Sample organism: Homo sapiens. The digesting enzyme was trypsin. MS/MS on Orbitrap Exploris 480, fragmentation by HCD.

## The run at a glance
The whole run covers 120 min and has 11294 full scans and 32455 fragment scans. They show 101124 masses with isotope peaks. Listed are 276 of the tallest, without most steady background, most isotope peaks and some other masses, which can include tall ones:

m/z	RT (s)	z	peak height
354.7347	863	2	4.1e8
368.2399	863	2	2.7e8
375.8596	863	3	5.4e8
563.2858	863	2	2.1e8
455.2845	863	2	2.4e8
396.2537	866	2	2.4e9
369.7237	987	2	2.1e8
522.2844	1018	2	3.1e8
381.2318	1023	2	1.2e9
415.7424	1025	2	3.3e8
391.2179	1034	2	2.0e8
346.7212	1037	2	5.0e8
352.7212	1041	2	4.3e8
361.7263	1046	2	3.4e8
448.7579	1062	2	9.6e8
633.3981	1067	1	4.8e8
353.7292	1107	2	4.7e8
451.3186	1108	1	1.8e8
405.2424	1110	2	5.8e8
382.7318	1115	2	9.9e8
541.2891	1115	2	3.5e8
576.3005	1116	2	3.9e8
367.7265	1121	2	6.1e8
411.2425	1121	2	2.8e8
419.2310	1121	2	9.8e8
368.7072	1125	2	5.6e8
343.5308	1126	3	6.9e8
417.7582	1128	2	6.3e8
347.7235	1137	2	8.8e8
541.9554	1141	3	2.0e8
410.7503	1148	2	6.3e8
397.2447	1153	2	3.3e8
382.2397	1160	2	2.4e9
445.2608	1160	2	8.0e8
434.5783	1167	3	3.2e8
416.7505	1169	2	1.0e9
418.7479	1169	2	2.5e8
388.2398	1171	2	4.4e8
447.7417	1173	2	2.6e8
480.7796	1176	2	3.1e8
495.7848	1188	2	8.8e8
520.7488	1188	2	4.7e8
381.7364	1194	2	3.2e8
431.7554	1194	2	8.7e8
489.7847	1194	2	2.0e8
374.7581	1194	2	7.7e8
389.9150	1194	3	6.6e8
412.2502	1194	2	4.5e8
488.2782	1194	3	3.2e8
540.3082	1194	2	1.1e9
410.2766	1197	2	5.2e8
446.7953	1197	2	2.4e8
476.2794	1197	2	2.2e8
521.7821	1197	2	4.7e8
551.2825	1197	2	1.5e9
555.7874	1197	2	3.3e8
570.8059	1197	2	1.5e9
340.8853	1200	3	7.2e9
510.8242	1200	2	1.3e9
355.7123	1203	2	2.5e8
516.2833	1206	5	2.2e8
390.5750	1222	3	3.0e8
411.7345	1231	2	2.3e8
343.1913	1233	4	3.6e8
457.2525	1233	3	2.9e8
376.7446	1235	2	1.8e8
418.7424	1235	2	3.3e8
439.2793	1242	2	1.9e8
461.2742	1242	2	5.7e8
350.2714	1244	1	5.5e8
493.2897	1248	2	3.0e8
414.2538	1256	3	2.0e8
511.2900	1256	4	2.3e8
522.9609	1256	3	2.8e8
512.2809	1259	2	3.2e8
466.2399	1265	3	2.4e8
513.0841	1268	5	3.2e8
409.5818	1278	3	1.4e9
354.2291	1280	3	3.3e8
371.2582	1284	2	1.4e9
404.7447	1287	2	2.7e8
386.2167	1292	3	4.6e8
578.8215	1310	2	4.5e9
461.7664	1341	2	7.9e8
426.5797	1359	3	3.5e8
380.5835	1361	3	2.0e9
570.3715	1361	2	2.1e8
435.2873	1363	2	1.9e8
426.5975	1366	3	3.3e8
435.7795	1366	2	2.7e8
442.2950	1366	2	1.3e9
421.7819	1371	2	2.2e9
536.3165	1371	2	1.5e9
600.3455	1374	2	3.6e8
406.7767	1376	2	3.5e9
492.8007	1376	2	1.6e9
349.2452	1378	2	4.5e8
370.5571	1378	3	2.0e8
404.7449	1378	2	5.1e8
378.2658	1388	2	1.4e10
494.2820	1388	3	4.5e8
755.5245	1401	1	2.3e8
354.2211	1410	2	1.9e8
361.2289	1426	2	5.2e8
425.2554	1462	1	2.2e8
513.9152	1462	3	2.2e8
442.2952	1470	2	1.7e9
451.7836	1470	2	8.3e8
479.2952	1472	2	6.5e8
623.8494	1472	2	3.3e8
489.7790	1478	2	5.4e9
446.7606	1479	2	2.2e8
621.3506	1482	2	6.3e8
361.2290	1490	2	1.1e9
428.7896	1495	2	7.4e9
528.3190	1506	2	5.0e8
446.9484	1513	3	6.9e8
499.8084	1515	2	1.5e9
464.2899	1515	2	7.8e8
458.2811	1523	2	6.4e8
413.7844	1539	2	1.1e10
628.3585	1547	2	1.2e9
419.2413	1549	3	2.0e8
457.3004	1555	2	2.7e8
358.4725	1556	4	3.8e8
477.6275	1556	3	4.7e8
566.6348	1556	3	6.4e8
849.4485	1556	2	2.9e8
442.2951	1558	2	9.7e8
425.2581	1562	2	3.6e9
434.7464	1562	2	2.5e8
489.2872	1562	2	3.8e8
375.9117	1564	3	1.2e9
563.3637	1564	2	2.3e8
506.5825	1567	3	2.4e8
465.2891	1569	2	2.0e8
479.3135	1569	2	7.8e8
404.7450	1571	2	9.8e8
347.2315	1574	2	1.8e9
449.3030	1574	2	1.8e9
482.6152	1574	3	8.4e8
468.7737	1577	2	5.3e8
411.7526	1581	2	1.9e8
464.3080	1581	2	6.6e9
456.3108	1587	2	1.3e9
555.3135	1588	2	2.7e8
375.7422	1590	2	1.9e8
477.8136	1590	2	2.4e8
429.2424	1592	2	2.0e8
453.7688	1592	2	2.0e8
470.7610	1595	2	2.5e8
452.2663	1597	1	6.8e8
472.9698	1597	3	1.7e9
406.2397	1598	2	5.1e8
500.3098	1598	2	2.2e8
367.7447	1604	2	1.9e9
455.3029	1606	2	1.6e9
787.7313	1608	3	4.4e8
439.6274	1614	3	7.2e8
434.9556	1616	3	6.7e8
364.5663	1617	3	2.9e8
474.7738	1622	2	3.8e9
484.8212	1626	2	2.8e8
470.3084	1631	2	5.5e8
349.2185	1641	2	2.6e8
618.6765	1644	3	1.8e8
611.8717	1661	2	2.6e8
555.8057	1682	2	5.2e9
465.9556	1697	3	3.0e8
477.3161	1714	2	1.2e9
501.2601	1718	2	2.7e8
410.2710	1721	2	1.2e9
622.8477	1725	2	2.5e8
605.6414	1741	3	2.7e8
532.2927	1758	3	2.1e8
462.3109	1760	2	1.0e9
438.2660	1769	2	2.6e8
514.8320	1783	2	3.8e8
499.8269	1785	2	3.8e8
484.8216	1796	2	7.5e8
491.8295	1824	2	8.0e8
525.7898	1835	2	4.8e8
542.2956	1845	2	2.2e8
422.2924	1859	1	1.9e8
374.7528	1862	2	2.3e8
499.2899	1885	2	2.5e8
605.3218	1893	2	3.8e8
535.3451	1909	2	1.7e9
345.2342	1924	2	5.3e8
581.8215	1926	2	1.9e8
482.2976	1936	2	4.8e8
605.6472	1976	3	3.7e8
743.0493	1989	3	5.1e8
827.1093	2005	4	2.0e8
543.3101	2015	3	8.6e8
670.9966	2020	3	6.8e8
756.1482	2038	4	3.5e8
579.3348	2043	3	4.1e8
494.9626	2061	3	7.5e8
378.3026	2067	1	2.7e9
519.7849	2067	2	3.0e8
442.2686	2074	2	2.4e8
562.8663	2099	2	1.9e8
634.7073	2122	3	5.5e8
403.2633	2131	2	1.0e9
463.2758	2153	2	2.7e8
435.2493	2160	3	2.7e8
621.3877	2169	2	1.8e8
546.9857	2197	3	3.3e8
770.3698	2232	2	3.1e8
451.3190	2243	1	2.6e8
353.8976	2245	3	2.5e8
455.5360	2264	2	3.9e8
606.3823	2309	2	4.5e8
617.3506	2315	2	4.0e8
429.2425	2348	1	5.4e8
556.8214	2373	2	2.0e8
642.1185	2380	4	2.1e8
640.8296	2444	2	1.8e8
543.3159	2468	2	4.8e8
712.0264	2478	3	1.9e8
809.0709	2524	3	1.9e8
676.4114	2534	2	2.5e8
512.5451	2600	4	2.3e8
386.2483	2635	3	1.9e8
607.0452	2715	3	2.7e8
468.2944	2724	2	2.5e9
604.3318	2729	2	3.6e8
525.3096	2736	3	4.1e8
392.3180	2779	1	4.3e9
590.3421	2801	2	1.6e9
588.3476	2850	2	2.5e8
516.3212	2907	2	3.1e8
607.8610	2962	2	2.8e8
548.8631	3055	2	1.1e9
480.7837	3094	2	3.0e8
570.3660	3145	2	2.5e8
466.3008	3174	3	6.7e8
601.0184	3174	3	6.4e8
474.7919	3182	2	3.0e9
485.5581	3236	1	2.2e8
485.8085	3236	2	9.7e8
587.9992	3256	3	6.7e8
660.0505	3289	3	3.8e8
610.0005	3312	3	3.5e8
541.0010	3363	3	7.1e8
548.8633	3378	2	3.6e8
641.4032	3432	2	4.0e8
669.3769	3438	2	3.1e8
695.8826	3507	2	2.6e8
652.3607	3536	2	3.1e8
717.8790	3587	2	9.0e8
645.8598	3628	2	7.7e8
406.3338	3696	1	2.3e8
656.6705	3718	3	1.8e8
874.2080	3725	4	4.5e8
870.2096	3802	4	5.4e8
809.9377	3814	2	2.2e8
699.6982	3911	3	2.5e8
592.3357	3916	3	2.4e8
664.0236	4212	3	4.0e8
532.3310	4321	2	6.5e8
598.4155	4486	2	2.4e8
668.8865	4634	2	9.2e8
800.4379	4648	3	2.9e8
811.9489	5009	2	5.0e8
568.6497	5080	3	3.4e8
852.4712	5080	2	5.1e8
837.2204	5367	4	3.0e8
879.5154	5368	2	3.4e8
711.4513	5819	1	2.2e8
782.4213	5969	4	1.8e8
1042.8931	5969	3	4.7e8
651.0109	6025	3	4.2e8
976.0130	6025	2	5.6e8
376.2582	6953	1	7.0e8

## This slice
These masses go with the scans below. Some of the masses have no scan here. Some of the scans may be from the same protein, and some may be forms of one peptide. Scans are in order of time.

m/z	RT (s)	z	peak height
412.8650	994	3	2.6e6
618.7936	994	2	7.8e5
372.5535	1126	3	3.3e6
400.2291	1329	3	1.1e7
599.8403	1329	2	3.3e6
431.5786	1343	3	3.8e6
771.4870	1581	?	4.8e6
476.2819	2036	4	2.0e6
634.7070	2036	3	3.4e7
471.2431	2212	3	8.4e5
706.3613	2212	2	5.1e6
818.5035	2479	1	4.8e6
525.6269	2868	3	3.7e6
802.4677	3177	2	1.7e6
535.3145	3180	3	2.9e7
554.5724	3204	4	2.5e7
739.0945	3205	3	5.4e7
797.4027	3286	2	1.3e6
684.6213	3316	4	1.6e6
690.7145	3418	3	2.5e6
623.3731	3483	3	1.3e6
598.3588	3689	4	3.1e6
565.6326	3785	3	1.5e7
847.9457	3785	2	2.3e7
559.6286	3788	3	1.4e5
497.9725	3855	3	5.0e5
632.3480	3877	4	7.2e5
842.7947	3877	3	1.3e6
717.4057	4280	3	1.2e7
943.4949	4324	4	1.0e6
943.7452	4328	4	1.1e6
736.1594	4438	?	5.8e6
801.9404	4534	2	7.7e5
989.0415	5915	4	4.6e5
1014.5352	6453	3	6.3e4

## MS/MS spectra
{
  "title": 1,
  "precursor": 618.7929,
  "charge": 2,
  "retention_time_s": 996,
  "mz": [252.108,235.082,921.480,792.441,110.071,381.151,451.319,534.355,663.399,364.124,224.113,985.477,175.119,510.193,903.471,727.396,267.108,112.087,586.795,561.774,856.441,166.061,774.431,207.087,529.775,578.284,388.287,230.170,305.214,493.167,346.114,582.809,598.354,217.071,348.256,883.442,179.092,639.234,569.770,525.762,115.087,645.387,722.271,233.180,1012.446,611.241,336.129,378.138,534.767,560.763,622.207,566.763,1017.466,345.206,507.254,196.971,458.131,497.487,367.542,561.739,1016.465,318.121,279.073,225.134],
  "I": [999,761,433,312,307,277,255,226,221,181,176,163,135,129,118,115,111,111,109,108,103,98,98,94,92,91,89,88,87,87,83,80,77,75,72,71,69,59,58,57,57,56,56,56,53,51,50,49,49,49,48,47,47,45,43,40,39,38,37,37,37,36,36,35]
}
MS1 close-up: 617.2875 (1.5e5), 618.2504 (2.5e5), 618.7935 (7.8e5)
Interpretation: NHEEEM(ox)K(tmtpro)
Confidence: 0.99
Peak labels:
451.319  y1
598.354  y2
727.396  y3
856.441  y4
985.477  y5
561.774  y6++
252.108  b2
381.151  b3
510.193  b4
639.234  b5
534.355  y2-CH4SO
663.399  y3-CH4SO
792.441  y4-CH4SO
921.480  y5-CH4SO
529.775  y6-CH4SO++
235.082  b2-NH3
364.124  b3-NH3
493.167  b4-NH3
622.207  b5-NH3
722.271  b6-CH4SO
224.113  a2
611.241  a5
586.795  precursor-CH4SO++
267.108  internal HE
110.071  imm. H
305.214  intact tag

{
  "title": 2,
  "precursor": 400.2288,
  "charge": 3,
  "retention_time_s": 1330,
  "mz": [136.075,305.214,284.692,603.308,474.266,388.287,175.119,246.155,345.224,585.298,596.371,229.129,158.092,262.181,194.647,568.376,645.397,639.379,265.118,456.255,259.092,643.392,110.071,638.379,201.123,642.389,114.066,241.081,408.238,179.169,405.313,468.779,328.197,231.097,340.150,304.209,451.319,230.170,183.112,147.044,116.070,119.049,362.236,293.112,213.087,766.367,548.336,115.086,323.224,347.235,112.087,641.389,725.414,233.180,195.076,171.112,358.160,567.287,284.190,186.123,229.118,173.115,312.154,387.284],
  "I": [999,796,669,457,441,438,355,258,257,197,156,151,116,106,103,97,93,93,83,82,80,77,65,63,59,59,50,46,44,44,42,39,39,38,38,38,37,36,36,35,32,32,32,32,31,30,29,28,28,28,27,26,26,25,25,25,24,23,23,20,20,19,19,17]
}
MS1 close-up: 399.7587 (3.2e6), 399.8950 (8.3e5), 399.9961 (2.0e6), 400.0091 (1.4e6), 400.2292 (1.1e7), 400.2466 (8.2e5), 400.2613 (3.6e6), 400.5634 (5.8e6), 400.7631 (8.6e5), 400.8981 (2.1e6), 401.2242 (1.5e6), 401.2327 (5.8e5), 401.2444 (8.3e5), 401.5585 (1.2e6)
Interpretation: K(tmtpro)YEEVAR
Confidence: 0.95
Peak labels:
175.119  y1
246.155  y2
345.224  y3
173.115  y3++
474.266  y4
603.308  y5
766.367  y6
596.371  b2
725.414  b3
158.092  y1-NH3
229.129  y2-NH3
328.197  y3-NH3
456.255  y4-H2O
585.298  y5-H2O
405.313  a1
568.376  a2
171.112  internal VA
201.123  internal EV-CO
229.118  internal EV
231.097  internal EE-CO
241.081  internal EE-H2O
259.092  internal EE
265.118  internal YE-CO
293.112  internal YE
340.150  internal EEV-H2O
358.160  internal EEV
112.087  imm. R-NH3
136.075  imm. Y
305.214  intact tag

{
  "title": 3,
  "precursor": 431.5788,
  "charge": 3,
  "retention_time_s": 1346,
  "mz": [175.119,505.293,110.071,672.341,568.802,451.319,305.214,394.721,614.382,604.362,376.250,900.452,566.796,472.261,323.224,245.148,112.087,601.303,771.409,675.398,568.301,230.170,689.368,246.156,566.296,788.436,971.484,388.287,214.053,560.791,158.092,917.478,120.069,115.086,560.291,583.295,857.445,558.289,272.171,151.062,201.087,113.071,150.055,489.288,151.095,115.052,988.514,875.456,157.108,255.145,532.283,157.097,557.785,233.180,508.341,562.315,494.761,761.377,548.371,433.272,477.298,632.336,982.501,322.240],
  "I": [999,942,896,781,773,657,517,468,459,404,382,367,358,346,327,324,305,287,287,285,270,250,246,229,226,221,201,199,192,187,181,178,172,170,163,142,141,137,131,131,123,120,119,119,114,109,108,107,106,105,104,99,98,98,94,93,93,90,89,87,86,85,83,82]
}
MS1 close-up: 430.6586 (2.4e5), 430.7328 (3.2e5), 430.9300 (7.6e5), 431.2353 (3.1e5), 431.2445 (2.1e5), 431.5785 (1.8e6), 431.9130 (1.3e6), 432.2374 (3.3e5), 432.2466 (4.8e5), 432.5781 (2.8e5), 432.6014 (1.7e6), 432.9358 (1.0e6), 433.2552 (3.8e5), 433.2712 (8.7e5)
Interpretation: (tmtpro)-AEVAESRAR
Confidence: 0.99
Peak labels:
175.119  y1
246.156  y2
489.288  y4
245.148  y4++
689.368  y6
788.436  y7
394.721  y7++
917.478  y8
376.250  b1
505.293  b2
604.362  b3
675.398  b4
157.108  y1-H2O
158.092  y1-NH3
472.261  y4-NH3
601.303  y5-NH3
672.341  y6-NH3
771.409  y7-NH3
900.452  y8-NH3
477.298  a2
201.087  internal AE
112.087  imm. R-NH3
305.214  intact tag

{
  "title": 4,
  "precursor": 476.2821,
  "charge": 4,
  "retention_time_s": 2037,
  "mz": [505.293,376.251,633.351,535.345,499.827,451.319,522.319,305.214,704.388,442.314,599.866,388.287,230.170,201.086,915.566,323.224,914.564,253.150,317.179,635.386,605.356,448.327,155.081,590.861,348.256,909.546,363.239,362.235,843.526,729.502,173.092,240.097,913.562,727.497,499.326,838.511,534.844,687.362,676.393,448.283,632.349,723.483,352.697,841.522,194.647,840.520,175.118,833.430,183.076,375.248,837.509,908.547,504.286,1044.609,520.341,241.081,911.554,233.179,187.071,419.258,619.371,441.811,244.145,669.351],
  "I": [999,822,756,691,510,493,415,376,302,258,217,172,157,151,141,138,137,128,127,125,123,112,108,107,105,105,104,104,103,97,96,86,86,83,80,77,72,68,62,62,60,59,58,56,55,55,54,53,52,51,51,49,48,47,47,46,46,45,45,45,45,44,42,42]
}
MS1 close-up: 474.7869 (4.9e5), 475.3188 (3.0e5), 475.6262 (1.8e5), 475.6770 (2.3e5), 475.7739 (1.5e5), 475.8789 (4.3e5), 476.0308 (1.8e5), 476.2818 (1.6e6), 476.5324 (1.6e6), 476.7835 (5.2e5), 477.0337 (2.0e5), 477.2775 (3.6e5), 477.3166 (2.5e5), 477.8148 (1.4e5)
Interpretation: (tmtpro)-AEQAEADK(tmtpro)K(tmtpro)
Confidence: 0.99
Peak labels:
451.319  y1
442.314  y2++
499.827  y3++
535.345  y4++
599.866  y5++
635.386  y6++
376.251  b1
505.293  b2
633.351  b3
704.388  b4
833.430  b5
590.861  y5-H2O++
687.362  b4-NH3
348.256  a1
605.356  a3
676.393  a4
173.092  internal AE-CO
183.076  internal AE-H2O
187.071  internal AD
201.086  internal AE
619.371  internal ADK(tmtpro)
305.214  intact tag

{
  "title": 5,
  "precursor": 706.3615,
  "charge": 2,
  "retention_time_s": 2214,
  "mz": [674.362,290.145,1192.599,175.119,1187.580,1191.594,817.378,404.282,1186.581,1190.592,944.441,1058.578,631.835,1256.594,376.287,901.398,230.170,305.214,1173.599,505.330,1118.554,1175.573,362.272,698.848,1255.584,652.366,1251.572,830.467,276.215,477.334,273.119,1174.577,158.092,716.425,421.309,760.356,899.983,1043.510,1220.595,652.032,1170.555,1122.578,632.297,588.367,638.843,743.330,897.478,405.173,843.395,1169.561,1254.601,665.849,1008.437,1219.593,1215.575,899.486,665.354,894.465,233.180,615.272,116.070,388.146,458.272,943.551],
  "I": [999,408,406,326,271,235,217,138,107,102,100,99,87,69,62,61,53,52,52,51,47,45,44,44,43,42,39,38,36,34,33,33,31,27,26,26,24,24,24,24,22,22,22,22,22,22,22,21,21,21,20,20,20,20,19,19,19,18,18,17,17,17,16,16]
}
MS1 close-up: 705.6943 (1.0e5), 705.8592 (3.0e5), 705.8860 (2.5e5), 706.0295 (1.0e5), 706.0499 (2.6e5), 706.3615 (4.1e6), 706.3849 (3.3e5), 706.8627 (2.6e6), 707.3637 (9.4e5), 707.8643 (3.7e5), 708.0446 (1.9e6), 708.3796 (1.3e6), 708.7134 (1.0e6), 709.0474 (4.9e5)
Interpretation: (tmtpro)-VTM(ox)QNLN(deam)DR
Confidence: 0.99
Peak labels:
175.119  y1
290.145  y2
405.173  y3
632.297  y5
760.356  y6
1008.437  y8
404.282  b1
505.330  b2
652.366  b3
894.465  b5
1122.578  b7
158.092  y1-NH3
273.119  y2-NH3
388.146  y3-NH3
615.272  y5-NH3
743.330  y6-NH3
843.395  y7-CH4SO
944.441  y8-CH4SO
588.367  b3-CH4SO
716.425  b4-CH4SO
830.467  b5-CH4SO
943.551  b6-CH4SO
1058.578  b7-CH4SO
1173.599  b8-CH4SO
1219.593  b8-H2O
376.287  a1
477.334  a2
674.362  precursor-CH4SO++
305.214  intact tag
1220.595  b8-H2O M+1

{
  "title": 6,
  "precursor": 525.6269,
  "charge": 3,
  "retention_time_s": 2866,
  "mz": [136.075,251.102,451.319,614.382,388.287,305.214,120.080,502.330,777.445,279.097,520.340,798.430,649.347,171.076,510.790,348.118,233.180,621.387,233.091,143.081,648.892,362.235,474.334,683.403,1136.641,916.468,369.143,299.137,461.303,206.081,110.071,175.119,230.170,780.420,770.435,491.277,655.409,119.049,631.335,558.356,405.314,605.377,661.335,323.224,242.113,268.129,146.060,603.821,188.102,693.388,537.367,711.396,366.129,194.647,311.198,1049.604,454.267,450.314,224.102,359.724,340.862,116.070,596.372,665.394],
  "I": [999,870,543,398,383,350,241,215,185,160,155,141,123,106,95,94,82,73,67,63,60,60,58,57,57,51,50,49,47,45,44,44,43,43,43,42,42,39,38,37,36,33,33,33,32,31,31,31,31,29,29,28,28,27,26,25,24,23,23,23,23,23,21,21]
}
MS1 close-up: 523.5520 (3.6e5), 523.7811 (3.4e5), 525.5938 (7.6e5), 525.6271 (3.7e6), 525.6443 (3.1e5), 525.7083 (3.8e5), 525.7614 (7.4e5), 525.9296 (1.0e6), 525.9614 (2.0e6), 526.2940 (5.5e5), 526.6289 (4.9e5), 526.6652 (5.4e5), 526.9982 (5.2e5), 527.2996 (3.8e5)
Interpretation: DYSK(tmtpro)YYK(tmtpro)
Confidence: 0.99
Peak labels:
451.319  y1
614.382  y2
777.445  y3
605.377  y4++
648.892  y5++
279.097  b2
366.129  b3
798.430  b4
596.372  y2-H2O
348.118  b3-H2O
780.420  b4-H2O
251.102  a2
770.435  a4
502.330  internal SK(tmtpro)-H2O
520.340  internal SK(tmtpro)
665.394  internal YSK(tmtpro)-H2O
683.403  internal YSK(tmtpro)
136.075  imm. Y
305.214  intact tag

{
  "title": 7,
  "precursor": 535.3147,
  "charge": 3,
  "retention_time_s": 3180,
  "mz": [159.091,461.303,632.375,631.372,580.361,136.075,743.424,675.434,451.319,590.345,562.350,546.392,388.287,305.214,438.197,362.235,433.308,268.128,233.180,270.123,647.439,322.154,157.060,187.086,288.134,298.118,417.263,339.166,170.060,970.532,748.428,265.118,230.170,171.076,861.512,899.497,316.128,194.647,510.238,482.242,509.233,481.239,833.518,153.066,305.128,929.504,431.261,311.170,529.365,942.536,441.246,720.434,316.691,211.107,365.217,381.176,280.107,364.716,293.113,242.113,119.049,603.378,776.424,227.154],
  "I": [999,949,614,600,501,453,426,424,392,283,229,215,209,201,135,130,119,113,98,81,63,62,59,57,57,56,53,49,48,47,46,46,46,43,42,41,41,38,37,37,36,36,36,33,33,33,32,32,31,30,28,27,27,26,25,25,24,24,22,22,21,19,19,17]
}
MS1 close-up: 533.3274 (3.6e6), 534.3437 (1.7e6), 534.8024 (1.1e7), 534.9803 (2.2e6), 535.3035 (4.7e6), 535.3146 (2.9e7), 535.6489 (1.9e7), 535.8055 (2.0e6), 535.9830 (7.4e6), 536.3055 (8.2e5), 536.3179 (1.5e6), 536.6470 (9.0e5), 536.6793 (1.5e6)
Interpretation: IK(tmtpro)EWYEK(tmtpro)
Confidence: 0.98
Peak labels:
451.319  y1
580.361  y2
743.424  y3
929.504  y4
546.392  b2
675.434  b3
861.512  b4
431.261  b4++
433.308  y1-H2O
562.350  y2-H2O
529.365  b2-NH3
647.439  a3
833.518  a4
265.118  internal YE-CO
288.134  internal EW-CO
293.113  internal YE
298.118  internal EW-H2O
316.128  internal EW
748.428  internal K(tmtpro)EW
136.075  imm. Y
159.091  imm. W
305.214  intact tag

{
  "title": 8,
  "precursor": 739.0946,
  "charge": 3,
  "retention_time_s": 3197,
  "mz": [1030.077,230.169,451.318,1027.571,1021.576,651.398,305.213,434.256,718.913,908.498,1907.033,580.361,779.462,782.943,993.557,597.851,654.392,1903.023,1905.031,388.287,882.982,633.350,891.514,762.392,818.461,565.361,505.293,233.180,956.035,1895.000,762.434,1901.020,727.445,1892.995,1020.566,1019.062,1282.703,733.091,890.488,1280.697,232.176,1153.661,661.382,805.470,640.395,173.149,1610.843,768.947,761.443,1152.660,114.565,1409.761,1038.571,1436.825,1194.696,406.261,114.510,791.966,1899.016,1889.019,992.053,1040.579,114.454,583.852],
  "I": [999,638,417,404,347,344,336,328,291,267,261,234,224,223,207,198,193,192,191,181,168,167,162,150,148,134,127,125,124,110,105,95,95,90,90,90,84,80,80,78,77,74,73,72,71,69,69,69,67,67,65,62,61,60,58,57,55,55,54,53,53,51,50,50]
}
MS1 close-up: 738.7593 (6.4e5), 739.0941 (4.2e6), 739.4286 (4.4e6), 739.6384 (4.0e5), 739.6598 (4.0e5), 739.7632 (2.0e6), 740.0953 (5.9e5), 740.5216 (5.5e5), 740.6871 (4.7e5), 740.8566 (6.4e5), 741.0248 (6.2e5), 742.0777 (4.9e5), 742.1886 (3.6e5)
Interpretation: (tmtpro)-EAQEK(tmtpro)LEQAEK(tmtpro)
Confidence: 0.99
Peak labels:
451.318  y1
580.361  y2
651.398  y3
779.462  y4
908.498  y5
1021.576  y6
727.445  y7++
791.966  y8++
891.514  y10++
434.256  b1
505.293  b2
633.350  b3
762.392  b4
1194.696  b5
597.851  b5++
654.392  b6++
1436.825  b7
718.913  b7++
782.943  b8++
818.461  b9++
882.982  b10++
761.443  y4-H2O
762.434  y4-NH3
890.488  y5-H2O
406.261  a1
733.091  precursor-H2O+++
305.213  intact tag

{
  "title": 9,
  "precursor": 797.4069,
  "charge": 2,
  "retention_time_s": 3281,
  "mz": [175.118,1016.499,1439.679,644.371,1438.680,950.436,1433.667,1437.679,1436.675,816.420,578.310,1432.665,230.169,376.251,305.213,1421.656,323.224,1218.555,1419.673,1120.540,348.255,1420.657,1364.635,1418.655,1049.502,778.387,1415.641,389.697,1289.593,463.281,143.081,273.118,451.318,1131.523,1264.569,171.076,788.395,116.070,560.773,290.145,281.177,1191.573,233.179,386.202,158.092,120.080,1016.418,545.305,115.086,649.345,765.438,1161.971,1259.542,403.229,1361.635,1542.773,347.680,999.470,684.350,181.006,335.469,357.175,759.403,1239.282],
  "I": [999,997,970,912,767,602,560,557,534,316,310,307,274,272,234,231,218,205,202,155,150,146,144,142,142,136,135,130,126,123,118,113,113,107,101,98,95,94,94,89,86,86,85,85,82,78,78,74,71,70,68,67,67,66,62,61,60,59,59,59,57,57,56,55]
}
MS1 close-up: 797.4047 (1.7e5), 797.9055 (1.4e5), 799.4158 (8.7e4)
Interpretation: (tmtpro)-ASDAEGDVAALN(deam)R
Confidence: 0.99
Peak labels:
175.118  y1
290.145  y2
403.229  y3
545.305  y5
644.371  y6
759.403  y7
816.420  y8
1016.499  y10
1131.523  y11
1218.555  y12
376.251  b1
463.281  b2
578.310  b3
649.345  b4
778.387  b5
950.436  b7
1049.502  b8
1120.540  b9
1191.573  b10
158.092  y1-NH3
273.118  y2-NH3
386.202  y3-NH3
999.470  y10-NH3
348.255  a1
788.395  precursor-H2O++
115.086  internal AA-CO
143.081  internal AA
357.175  internal DVAA
305.213  intact tag

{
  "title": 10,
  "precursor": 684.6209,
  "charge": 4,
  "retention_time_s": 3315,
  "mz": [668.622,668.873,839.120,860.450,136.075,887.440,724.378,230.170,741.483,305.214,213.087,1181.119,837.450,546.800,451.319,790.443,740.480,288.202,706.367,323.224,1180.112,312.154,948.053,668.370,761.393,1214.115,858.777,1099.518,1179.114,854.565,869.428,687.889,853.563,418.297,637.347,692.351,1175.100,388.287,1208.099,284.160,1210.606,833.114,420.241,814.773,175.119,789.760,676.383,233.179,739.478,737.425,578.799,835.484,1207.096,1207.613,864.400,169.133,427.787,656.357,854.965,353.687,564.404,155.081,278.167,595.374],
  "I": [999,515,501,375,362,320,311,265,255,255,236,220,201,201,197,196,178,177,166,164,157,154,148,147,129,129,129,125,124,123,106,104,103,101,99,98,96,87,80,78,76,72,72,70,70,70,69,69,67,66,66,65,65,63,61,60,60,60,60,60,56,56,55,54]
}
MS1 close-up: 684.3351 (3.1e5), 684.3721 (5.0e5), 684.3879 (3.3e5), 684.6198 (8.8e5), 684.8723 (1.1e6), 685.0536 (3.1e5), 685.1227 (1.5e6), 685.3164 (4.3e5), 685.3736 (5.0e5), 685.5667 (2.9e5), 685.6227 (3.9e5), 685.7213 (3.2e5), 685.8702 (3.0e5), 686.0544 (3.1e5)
Interpretation: (tmtpro)-LEEAE(me)K(tmtpro)AADESERGM(ox)K(tmtpro)
Confidence: 0.20
Runners-up: (tmtpro)-LEEAEK(tmtpro)AAD(me)ESERGM(ox)K(tmtpro) (confidence 0.15); something unlisted (confidence 0.65)
Same sequence; the site is what is uncertain.
Peak labels for the first candidate:
451.319  y1
578.799  y7++
418.297  b1
676.383  b3
790.443  b9++
854.965  b10++
546.800  y7-CH4SO++
1207.613  y8-CH4SO
668.622  precursor-CH4SO++++
305.214  intact tag
668.873  precursor-CH4SO++++ M+1

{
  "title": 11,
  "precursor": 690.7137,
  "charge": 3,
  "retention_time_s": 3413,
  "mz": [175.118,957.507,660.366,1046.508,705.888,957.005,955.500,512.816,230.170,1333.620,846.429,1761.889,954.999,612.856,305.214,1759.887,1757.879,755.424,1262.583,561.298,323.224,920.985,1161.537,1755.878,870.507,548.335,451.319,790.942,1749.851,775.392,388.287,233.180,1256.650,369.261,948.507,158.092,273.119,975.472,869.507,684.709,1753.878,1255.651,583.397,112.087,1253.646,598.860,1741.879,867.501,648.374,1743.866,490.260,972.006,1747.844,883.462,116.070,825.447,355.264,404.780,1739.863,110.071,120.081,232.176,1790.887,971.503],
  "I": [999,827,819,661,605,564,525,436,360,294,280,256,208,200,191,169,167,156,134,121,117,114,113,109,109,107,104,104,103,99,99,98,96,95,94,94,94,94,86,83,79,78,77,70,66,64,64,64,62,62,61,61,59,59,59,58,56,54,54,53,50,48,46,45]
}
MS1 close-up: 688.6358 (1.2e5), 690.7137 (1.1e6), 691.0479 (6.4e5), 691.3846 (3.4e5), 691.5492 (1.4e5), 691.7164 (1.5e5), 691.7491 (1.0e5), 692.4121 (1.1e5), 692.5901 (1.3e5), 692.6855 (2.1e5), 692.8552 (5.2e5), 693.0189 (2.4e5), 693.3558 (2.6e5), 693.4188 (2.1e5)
Interpretation: (tmtpro)-K(tmtpro)ATDAEADVASLN(deam)R
Confidence: 0.99
Peak labels:
175.118  y1
490.260  y4
561.298  y5
660.366  y6
775.392  y7
846.429  y8
975.472  y9
1046.508  y10
1161.537  y11
1262.583  y12
1333.620  y13
369.261  b1++
404.780  b2++
512.816  b4++
548.335  b5++
612.856  b6++
648.374  b7++
705.888  b8++
755.424  b9++
790.942  b10++
948.507  b13++
158.092  y1-NH3
273.119  y2-NH3
825.447  b11-H2O++
684.709  precursor-H2O+++
112.087  imm. R-NH3
305.214  intact tag

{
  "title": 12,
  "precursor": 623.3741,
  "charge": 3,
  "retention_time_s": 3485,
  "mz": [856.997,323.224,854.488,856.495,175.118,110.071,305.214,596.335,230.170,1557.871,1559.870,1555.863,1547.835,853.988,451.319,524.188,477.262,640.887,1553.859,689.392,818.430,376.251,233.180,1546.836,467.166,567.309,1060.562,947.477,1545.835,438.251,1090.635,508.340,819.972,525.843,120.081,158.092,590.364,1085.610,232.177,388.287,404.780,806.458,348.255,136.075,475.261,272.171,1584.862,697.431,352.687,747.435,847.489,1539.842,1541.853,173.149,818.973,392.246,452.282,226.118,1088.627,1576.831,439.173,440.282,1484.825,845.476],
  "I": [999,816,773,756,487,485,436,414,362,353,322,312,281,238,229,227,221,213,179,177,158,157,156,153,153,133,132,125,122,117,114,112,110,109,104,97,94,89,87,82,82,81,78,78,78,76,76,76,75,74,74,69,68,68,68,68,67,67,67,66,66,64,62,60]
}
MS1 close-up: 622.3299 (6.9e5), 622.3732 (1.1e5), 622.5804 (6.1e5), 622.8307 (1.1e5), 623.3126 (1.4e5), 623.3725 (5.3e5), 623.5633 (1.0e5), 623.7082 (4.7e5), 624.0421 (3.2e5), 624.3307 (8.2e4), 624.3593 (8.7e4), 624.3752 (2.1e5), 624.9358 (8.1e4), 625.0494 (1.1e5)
Interpretation: (tmtpro)-AK(tmtpro)LEETITQAR
Confidence: 0.99
Peak labels:
175.118  y1
475.261  y4
689.392  y6
818.430  y7
947.477  y8
1060.562  y9
376.251  b1
404.780  b2++
525.843  b4++
590.364  b5++
640.887  b6++
697.431  b7++
158.092  y1-NH3
348.255  a1
305.214  intact tag

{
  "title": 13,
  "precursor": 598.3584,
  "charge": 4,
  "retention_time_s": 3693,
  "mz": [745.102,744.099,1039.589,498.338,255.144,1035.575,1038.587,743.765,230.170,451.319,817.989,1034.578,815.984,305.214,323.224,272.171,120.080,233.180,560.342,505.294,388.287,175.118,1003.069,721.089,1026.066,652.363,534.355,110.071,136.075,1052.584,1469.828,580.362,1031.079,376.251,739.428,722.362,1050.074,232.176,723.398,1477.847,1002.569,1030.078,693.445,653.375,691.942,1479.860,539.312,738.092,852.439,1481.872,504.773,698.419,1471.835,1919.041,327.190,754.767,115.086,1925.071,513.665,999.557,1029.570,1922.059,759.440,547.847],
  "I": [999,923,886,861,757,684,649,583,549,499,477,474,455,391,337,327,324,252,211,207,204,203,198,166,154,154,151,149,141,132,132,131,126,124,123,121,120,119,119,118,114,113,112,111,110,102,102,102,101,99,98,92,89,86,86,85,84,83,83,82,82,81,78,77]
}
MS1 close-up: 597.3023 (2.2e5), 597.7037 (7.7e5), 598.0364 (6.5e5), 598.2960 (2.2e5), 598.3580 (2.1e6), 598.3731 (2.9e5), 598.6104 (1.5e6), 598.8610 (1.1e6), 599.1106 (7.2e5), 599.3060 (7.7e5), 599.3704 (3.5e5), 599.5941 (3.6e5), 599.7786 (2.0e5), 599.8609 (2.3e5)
Interpretation: (tmtpro)-AEFAERSVAK(tmtpro)LEK(tmtpro)
Confidence: 0.90
Peak labels:
451.319  y1
580.362  y2
693.445  y3
691.942  y7++
513.665  y8+++
376.251  b1
505.294  b2
652.363  b3
723.398  b4
852.439  b5
504.773  b6++
120.080  imm. F
305.214  intact tag

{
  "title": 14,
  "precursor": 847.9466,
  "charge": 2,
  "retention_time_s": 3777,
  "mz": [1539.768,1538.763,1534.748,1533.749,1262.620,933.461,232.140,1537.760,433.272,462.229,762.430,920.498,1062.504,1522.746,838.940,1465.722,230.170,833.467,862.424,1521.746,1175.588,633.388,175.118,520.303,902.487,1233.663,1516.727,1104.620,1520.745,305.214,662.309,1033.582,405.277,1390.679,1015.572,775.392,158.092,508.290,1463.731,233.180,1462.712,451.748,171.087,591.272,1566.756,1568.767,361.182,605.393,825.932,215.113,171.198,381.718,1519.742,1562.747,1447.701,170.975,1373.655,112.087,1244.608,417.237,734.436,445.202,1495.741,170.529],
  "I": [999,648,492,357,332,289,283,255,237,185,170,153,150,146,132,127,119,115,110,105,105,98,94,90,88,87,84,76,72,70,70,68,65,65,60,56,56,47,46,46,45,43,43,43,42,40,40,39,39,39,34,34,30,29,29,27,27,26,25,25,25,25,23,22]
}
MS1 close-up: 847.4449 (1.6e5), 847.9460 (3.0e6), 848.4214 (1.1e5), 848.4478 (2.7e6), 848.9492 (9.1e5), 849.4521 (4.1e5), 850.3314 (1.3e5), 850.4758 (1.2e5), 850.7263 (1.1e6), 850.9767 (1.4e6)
Interpretation: (tmtpro)-QSLEASLAETEGR
Confidence: 0.99
Peak labels:
175.118  y1
232.140  y2
361.182  y3
462.229  y4
591.272  y5
662.309  y6
775.392  y7
862.424  y8
933.461  y9
1062.504  y10
1175.588  y11
1262.620  y12
433.272  b1
520.303  b2
633.388  b3
762.430  b4
833.467  b5
920.498  b6
1033.582  b7
1104.620  b8
1233.663  b9
158.092  y1-NH3
215.113  y2-NH3
445.202  y4-NH3
1244.608  y12-H2O
902.487  b6-H2O
1015.572  b7-H2O
405.277  a1
605.393  a3
734.436  a4
838.940  precursor-H2O++
112.087  imm. R-NH3
305.214  intact tag

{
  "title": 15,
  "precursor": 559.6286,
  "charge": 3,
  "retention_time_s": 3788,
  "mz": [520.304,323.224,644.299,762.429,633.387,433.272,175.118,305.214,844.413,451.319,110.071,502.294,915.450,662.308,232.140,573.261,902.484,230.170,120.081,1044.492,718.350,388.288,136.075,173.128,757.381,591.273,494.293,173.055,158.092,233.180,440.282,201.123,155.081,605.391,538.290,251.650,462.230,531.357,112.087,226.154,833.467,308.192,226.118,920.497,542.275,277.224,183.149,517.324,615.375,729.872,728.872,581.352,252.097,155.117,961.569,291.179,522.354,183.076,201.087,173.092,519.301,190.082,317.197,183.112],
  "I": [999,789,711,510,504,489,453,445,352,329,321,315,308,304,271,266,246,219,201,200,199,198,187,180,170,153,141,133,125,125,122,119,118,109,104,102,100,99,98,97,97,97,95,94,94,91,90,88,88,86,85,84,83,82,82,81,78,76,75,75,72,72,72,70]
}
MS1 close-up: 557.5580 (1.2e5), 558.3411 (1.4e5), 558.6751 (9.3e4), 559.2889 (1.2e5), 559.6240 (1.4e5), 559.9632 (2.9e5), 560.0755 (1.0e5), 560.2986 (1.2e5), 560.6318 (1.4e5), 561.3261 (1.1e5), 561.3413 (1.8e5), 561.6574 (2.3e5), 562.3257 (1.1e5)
Interpretation: no confident match

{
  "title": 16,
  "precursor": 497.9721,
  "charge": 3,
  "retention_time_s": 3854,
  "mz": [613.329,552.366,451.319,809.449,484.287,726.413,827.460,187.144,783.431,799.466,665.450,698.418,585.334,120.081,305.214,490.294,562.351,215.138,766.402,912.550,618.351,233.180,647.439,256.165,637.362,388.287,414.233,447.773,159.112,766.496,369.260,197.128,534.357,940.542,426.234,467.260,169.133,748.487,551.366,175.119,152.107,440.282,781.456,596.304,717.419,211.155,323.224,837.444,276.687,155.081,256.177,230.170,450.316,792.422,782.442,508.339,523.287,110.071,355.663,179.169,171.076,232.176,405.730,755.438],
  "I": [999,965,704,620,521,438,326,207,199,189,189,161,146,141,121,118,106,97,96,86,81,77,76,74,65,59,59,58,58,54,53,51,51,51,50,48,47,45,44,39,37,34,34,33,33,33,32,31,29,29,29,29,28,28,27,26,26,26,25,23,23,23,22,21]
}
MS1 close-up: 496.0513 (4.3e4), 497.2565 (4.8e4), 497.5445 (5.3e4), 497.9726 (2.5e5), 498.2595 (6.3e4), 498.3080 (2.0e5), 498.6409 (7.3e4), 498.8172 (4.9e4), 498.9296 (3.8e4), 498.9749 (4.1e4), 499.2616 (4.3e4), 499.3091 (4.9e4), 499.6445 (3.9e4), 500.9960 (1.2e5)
Interpretation: RVLDELTLTK(tmtpro)
Confidence: 0.99
Peak labels:
451.319  y1
552.366  y2
276.687  y2++
665.450  y3
766.496  y4
256.177  b2
369.260  b3
484.287  b4
613.329  b5
726.413  b6
827.460  b7
414.233  b7++
940.542  b8
534.357  y2-H2O
647.439  y3-H2O
748.487  y4-H2O
120.081  b2-NH3++
467.260  b4-NH3
596.304  b5-NH3
809.449  b7-H2O
585.334  a5
698.418  a6
799.466  a7
912.550  a8
187.144  internal LT-CO
197.128  internal LT-H2O
215.138  internal LT
305.214  intact tag

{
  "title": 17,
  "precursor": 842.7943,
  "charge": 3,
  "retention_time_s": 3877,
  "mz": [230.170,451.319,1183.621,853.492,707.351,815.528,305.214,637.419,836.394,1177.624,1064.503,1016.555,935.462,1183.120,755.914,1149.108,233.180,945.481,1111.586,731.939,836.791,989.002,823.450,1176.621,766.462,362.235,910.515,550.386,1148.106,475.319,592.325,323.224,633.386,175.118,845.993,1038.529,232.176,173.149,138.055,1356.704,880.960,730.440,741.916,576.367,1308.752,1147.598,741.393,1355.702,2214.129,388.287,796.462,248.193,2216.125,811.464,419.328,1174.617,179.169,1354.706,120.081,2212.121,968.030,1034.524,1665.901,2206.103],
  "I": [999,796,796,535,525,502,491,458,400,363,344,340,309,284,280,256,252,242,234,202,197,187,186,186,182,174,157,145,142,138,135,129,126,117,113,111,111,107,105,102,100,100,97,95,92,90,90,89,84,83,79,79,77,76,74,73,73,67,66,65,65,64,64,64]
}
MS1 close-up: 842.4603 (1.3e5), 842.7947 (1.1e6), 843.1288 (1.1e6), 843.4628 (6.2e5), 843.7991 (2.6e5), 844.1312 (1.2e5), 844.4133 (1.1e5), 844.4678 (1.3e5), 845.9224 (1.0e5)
Interpretation: (tmtpro)-GTEDEVE(me)K(tmtpro)YSESVK(tmtpro)
Confidence: 0.90
Peak labels:
451.319  y1
550.386  y2
637.419  y3
766.462  y4
853.492  y5
1016.555  y6
796.462  y8++
845.993  y9++
910.515  y10++
968.030  y11++
362.235  b1
592.325  b3
707.351  b4
836.394  b5
935.462  b6
755.914  b8++
880.960  b10++
945.481  b11++
989.002  b12++
1038.529  b13++
836.791  precursor-H2O+++
576.367  internal E(me)K(tmtpro)
305.214  intact tag

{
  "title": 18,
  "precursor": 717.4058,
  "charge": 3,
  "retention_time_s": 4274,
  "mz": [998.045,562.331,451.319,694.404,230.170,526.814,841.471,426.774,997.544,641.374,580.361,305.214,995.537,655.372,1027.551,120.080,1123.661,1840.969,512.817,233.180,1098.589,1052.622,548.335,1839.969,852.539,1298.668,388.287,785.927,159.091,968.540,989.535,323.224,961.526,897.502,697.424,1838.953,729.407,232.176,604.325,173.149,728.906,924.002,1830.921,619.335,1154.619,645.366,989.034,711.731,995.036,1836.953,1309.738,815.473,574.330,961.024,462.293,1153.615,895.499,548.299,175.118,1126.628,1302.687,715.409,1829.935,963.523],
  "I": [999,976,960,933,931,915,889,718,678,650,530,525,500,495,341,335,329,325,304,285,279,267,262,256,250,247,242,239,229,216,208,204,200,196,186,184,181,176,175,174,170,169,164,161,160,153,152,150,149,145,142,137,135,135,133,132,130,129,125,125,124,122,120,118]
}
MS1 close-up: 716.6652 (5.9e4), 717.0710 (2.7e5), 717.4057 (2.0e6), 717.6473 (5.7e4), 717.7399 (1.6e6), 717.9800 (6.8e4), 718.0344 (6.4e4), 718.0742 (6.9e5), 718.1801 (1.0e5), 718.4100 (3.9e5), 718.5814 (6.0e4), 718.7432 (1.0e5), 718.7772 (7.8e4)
Interpretation: (tmtpro)-K(tmtpro)DAEAWFNEK(tmtpro)
Confidence: 0.99
Peak labels:
451.319  y1
580.361  y2
694.404  y3
841.471  y4
1027.551  y5
1098.589  y6
1298.668  y8
852.539  b2
426.774  b2++
462.293  b3++
1052.622  b4
526.814  b4++
1123.661  b5
562.331  b5++
1309.738  b6
655.372  b6++
728.906  b7++
785.927  b8++
711.731  precursor-NH3+++
120.080  imm. F
159.091  imm. W
305.214  intact tag
729.407  b7++ M+1

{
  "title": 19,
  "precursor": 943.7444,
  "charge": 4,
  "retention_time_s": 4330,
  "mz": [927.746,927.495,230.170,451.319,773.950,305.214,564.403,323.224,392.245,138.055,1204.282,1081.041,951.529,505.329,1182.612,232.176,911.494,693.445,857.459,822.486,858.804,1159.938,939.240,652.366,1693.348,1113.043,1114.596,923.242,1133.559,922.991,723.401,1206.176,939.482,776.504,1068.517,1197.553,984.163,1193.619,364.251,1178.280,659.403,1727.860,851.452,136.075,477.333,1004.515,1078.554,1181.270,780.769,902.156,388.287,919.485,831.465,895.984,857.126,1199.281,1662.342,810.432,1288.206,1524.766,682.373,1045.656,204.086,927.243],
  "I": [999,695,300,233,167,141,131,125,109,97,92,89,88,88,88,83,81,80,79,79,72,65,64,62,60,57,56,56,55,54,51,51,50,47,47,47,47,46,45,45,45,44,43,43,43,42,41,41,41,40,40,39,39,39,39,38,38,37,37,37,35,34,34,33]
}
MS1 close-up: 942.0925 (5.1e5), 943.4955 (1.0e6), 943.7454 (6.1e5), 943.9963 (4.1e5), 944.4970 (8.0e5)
Interpretation: (tmtpro)-SLM(ox)ASEEEYSTK(tmtpro)EDK(tmtpro)YEEEIK(tmtpro) picked at isotope +1
Confidence: 0.99
Peak labels:
451.319  y1
564.403  y2
693.445  y3
822.486  y4
951.529  y5
1114.596  y6
773.950  y7++
831.465  y8++
895.984  y9++
1206.176  y12++
858.804  y13+++
392.245  b1
505.329  b2
652.366  b3
723.401  b4
810.432  b5
939.482  b6
1068.517  b7
1197.553  b8
1113.043  b14++
659.403  b4-CH4SO
1004.515  b7-CH4SO
1133.559  b8-CH4SO
364.251  a1
477.333  a2
927.495  precursor-CH4SO++++
939.240  precursor-NH3++++
136.075  imm. Y
305.214  intact tag
927.746  precursor-CH4SO++++ M+1

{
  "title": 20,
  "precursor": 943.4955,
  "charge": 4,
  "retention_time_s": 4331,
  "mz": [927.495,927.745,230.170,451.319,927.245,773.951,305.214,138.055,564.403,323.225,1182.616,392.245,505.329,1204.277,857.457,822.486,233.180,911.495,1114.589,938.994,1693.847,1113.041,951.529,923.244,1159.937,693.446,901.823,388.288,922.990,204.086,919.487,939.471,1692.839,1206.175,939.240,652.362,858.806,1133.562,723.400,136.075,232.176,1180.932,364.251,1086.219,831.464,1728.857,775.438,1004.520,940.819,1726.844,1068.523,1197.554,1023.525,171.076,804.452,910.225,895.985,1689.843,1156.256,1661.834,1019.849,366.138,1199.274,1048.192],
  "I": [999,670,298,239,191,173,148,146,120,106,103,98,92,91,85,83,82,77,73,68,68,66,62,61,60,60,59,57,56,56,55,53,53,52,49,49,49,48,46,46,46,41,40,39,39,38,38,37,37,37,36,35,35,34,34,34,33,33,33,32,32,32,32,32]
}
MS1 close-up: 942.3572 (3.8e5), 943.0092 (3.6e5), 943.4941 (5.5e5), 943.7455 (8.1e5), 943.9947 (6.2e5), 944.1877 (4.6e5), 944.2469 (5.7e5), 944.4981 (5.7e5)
Interpretation: (tmtpro)-SLM(ox)ASEEEYSTK(tmtpro)EDK(tmtpro)YEEEIK(tmtpro)
Confidence: 0.99
Peak labels:
451.319  y1
564.403  y2
693.446  y3
822.486  y4
951.529  y5
1114.589  y6
773.951  y7++
831.464  y8++
895.985  y9++
775.438  y11+++
1206.175  y12++
804.452  y12+++
858.806  y13+++
901.823  y14+++
392.245  b1
505.329  b2
652.362  b3
723.400  b4
939.471  b6
1068.523  b7
1197.554  b8
1113.041  b14++
940.819  b16+++
1004.520  b7-CH4SO
1133.562  b8-CH4SO
364.251  a1
927.495  precursor-CH4SO++++
938.994  precursor-H2O++++
939.240  precursor-NH3++++
136.075  imm. Y
305.214  intact tag
927.745  precursor-CH4SO++++ M+1

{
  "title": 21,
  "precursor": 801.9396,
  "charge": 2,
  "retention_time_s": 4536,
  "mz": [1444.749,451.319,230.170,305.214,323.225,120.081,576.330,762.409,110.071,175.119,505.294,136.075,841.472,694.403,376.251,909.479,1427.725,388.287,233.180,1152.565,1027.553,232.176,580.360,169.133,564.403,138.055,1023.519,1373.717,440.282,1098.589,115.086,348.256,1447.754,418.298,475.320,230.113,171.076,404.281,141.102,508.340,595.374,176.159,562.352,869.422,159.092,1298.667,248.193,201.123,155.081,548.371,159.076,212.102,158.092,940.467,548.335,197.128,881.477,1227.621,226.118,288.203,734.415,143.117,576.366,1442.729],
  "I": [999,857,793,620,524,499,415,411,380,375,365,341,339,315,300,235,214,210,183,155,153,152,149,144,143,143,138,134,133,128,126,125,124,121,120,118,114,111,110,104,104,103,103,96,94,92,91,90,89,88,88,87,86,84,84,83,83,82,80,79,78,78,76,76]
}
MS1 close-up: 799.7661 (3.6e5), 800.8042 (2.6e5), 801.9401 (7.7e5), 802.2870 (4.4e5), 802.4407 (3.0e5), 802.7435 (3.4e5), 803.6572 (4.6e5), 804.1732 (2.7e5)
Compared with scan 18, this peptide measures about 547.33 Da lighter. Shared peaks include scan 18's y1, y2, y3, y4, y5 and y6. Moved by the same mass: that scan's b4 to 505.294 (b2 here), b5 to 576.330 (b3 here), b6 to 762.409 (b4 here).
Interpretation: (tmtpro)-AEAWFNEK(tmtpro)
Confidence: 0.99
Peak labels:
451.319  y1
580.360  y2
694.403  y3
841.472  y4
1027.553  y5
1098.589  y6
1227.621  y7
376.251  b1
505.294  b2
576.330  b3
762.409  b4
909.479  b5
1023.519  b6
1152.565  b7
562.352  y2-H2O
348.256  a1
548.335  a3
734.415  a4
881.477  a5
120.081  imm. F
159.092  imm. W
305.214  intact tag

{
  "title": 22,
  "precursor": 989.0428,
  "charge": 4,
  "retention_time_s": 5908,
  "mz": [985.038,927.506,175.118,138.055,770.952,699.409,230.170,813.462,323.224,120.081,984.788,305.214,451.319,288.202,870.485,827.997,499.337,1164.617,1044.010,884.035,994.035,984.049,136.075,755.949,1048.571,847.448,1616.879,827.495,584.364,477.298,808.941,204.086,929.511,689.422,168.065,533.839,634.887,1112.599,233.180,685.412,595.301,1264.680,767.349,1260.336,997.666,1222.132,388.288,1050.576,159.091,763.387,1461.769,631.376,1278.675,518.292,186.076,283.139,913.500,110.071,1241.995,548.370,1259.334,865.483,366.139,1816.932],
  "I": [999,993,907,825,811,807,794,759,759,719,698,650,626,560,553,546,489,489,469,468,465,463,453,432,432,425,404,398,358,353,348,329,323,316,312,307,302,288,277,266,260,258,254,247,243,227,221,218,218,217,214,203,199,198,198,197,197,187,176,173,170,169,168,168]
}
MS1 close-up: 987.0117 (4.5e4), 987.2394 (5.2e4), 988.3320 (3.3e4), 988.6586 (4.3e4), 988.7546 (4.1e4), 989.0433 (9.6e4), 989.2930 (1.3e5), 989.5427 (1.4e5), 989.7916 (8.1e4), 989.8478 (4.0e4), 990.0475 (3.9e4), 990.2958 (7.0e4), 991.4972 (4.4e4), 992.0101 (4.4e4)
Interpretation: (tmtpro)-SK(tmtpro)ELTTEIDNNIEQISSYK(tmtpro)SEITELR
Confidence: 0.99
Peak labels:
175.118  y1
288.202  y2
518.292  y4
631.376  y5
847.448  y7
1616.879  y11
808.941  y11++
865.483  y12++
929.511  y13++
994.035  y14++
1050.576  y15++
1164.617  y17++
1222.132  y18++
1278.675  y19++
477.298  b3++
533.839  b4++
584.364  b5++
634.887  b6++
699.409  b7++
755.949  b8++
813.462  b9++
870.485  b10++
927.506  b11++
984.049  b12++
1048.571  b13++
1112.599  b14++
985.038  y14-H2O++
984.788  precursor-NH3++++
136.075  imm. Y
305.214  intact tag

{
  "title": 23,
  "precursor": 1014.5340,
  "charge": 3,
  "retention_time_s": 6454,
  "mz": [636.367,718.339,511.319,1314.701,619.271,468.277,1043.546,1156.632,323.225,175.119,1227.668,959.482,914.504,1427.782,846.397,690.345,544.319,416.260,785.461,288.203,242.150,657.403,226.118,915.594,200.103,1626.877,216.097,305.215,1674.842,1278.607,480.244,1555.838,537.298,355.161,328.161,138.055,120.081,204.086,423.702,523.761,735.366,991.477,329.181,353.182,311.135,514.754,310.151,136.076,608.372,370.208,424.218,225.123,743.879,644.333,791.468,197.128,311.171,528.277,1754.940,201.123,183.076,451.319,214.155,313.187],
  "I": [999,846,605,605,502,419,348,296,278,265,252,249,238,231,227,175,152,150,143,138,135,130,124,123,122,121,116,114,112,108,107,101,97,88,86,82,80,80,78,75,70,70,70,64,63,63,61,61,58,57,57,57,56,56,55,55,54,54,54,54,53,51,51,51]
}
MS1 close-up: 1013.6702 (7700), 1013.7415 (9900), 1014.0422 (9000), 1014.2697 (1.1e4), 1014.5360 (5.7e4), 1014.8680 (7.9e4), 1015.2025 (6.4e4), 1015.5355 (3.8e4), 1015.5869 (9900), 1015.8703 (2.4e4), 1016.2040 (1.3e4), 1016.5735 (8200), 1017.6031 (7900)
Interpretation: (tmtpro)-YC(triox)VQLSQIQAQISALEEQLQQIR
Confidence: 0.90
Peak labels:
175.119  y1
288.203  y2
416.260  y3
544.319  y4
657.403  y5
785.461  y6
914.504  y7
1043.546  y8
1156.632  y9
1227.668  y10
1314.701  y11
1427.782  y12
1555.838  y13
1626.877  y14
1754.940  y15
468.277  b1
619.271  b2
718.339  b3
846.397  b4
959.482  b5
690.345  a3
200.103  internal QA
201.123  internal LS
214.155  internal QL-CO
216.097  internal SQ
242.150  internal QL
311.171  internal QLS-H2O
313.187  internal IQA
328.161  internal QAQ
329.181  internal QLS
370.208  internal QIQ
136.076  imm. Y
305.215  intact tag

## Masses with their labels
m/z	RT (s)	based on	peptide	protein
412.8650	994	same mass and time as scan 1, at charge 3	NHEEEM(ox)K(tmtpro)	KRT10 (or a close relative), a contaminant
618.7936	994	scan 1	NHEEEM(ox)K(tmtpro)	KRT10 (or a close relative), a contaminant
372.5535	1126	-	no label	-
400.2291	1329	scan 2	K(tmtpro)YEEVAR	TPM2 (or a close relative)
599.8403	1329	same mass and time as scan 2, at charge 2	K(tmtpro)YEEVAR	TPM2 (or a close relative)
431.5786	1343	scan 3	(tmtpro)-AEVAESRAR	a variant or close relative of TPM2
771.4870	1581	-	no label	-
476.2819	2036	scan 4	(tmtpro)-AEQAEADK(tmtpro)K(tmtpro)	TPM2 (or a close relative)
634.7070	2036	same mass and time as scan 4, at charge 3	(tmtpro)-AEQAEADK(tmtpro)K(tmtpro)	TPM2 (or a close relative)
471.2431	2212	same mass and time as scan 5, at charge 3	(tmtpro)-VTM(ox)QNLN(deam)DR	KRT10 (or a close relative), a contaminant
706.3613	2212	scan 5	(tmtpro)-VTM(ox)QNLN(deam)DR	KRT10 (or a close relative), a contaminant
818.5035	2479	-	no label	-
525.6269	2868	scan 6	DYSK(tmtpro)YYK(tmtpro)	KRT10 (or a close relative), a contaminant
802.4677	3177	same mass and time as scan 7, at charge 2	IK(tmtpro)EWYEK(tmtpro)	KRT10 (or a close relative), a contaminant
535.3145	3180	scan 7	IK(tmtpro)EWYEK(tmtpro)	KRT10 (or a close relative), a contaminant
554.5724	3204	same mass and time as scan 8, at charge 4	(tmtpro)-EAQEK(tmtpro)LEQAEK(tmtpro)	TPM2
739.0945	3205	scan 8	(tmtpro)-EAQEK(tmtpro)LEQAEK(tmtpro)	TPM2
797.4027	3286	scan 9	(tmtpro)-ASDAEGDVAALN(deam)R	a variant or close relative of TPM2
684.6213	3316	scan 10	(tmtpro)-LEEAE(me)K(tmtpro)AADESERGM(ox)K(tmtpro) (only a guess)	TPM2 (or a close relative), if the peptide is right
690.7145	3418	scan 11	(tmtpro)-K(tmtpro)ATDAEADVASLN(deam)R	TPM2 (or a close relative)
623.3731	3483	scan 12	(tmtpro)-AK(tmtpro)LEETITQAR	CACNA2D1
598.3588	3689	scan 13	(tmtpro)-AEFAERSVAK(tmtpro)LEK(tmtpro)	TPM2 (or a close relative)
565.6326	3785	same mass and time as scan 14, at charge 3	(tmtpro)-QSLEASLAETEGR	KRT10 (or a close relative), a contaminant
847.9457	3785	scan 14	(tmtpro)-QSLEASLAETEGR	KRT10 (or a close relative), a contaminant
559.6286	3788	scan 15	no label	-
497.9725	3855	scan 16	RVLDELTLTK(tmtpro)	KRT10 (or a close relative), a contaminant
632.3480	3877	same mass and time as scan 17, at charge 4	(tmtpro)-GTEDEVE(me)K(tmtpro)YSESVK(tmtpro)	TPM2
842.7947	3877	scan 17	(tmtpro)-GTEDEVE(me)K(tmtpro)YSESVK(tmtpro)	TPM2
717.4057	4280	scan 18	(tmtpro)-K(tmtpro)DAEAWFNEK(tmtpro)	KRT10 (or a close relative), a contaminant
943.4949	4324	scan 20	(tmtpro)-SLM(ox)ASEEEYSTK(tmtpro)EDK(tmtpro)YEEEIK(tmtpro)	a variant or close relative of TPM2
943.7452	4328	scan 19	(tmtpro)-SLM(ox)ASEEEYSTK(tmtpro)EDK(tmtpro)YEEEIK(tmtpro) picked at isotope +1	a variant or close relative of TPM2
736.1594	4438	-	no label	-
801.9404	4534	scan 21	(tmtpro)-AEAWFNEK(tmtpro)	KRT10 (or a close relative), a contaminant
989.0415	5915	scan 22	(tmtpro)-SK(tmtpro)ELTTEIDNNIEQISSYK(tmtpro)SEITELR	KRT10 (or a close relative), a contaminant
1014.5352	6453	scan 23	(tmtpro)-YC(triox)VQLSQIQAQISALEEQLQQIR	KRT10 (or a close relative), a contaminant

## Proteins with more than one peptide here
- Scans 1, 5, 6, 7, 14, 16, 18, 21, 22 and 23: 10 peptides of Keratin, type I cytoskeletal 10 (KRT10, P13645), a common contaminant. These scans cover residues 148-156, 178-184, 195-201, 257-266, 286-292, 334-369 and 387-422 of its 584 residues. 4 of the peptides could also come from a close relative.
- Scans 2, 3, 4, 8, 9, 11, 13, 17, 19 and 20: 9 peptides of Tropomyosin beta chain (TPM2, P07951) or of its close relatives. Scan 10 may belong here too.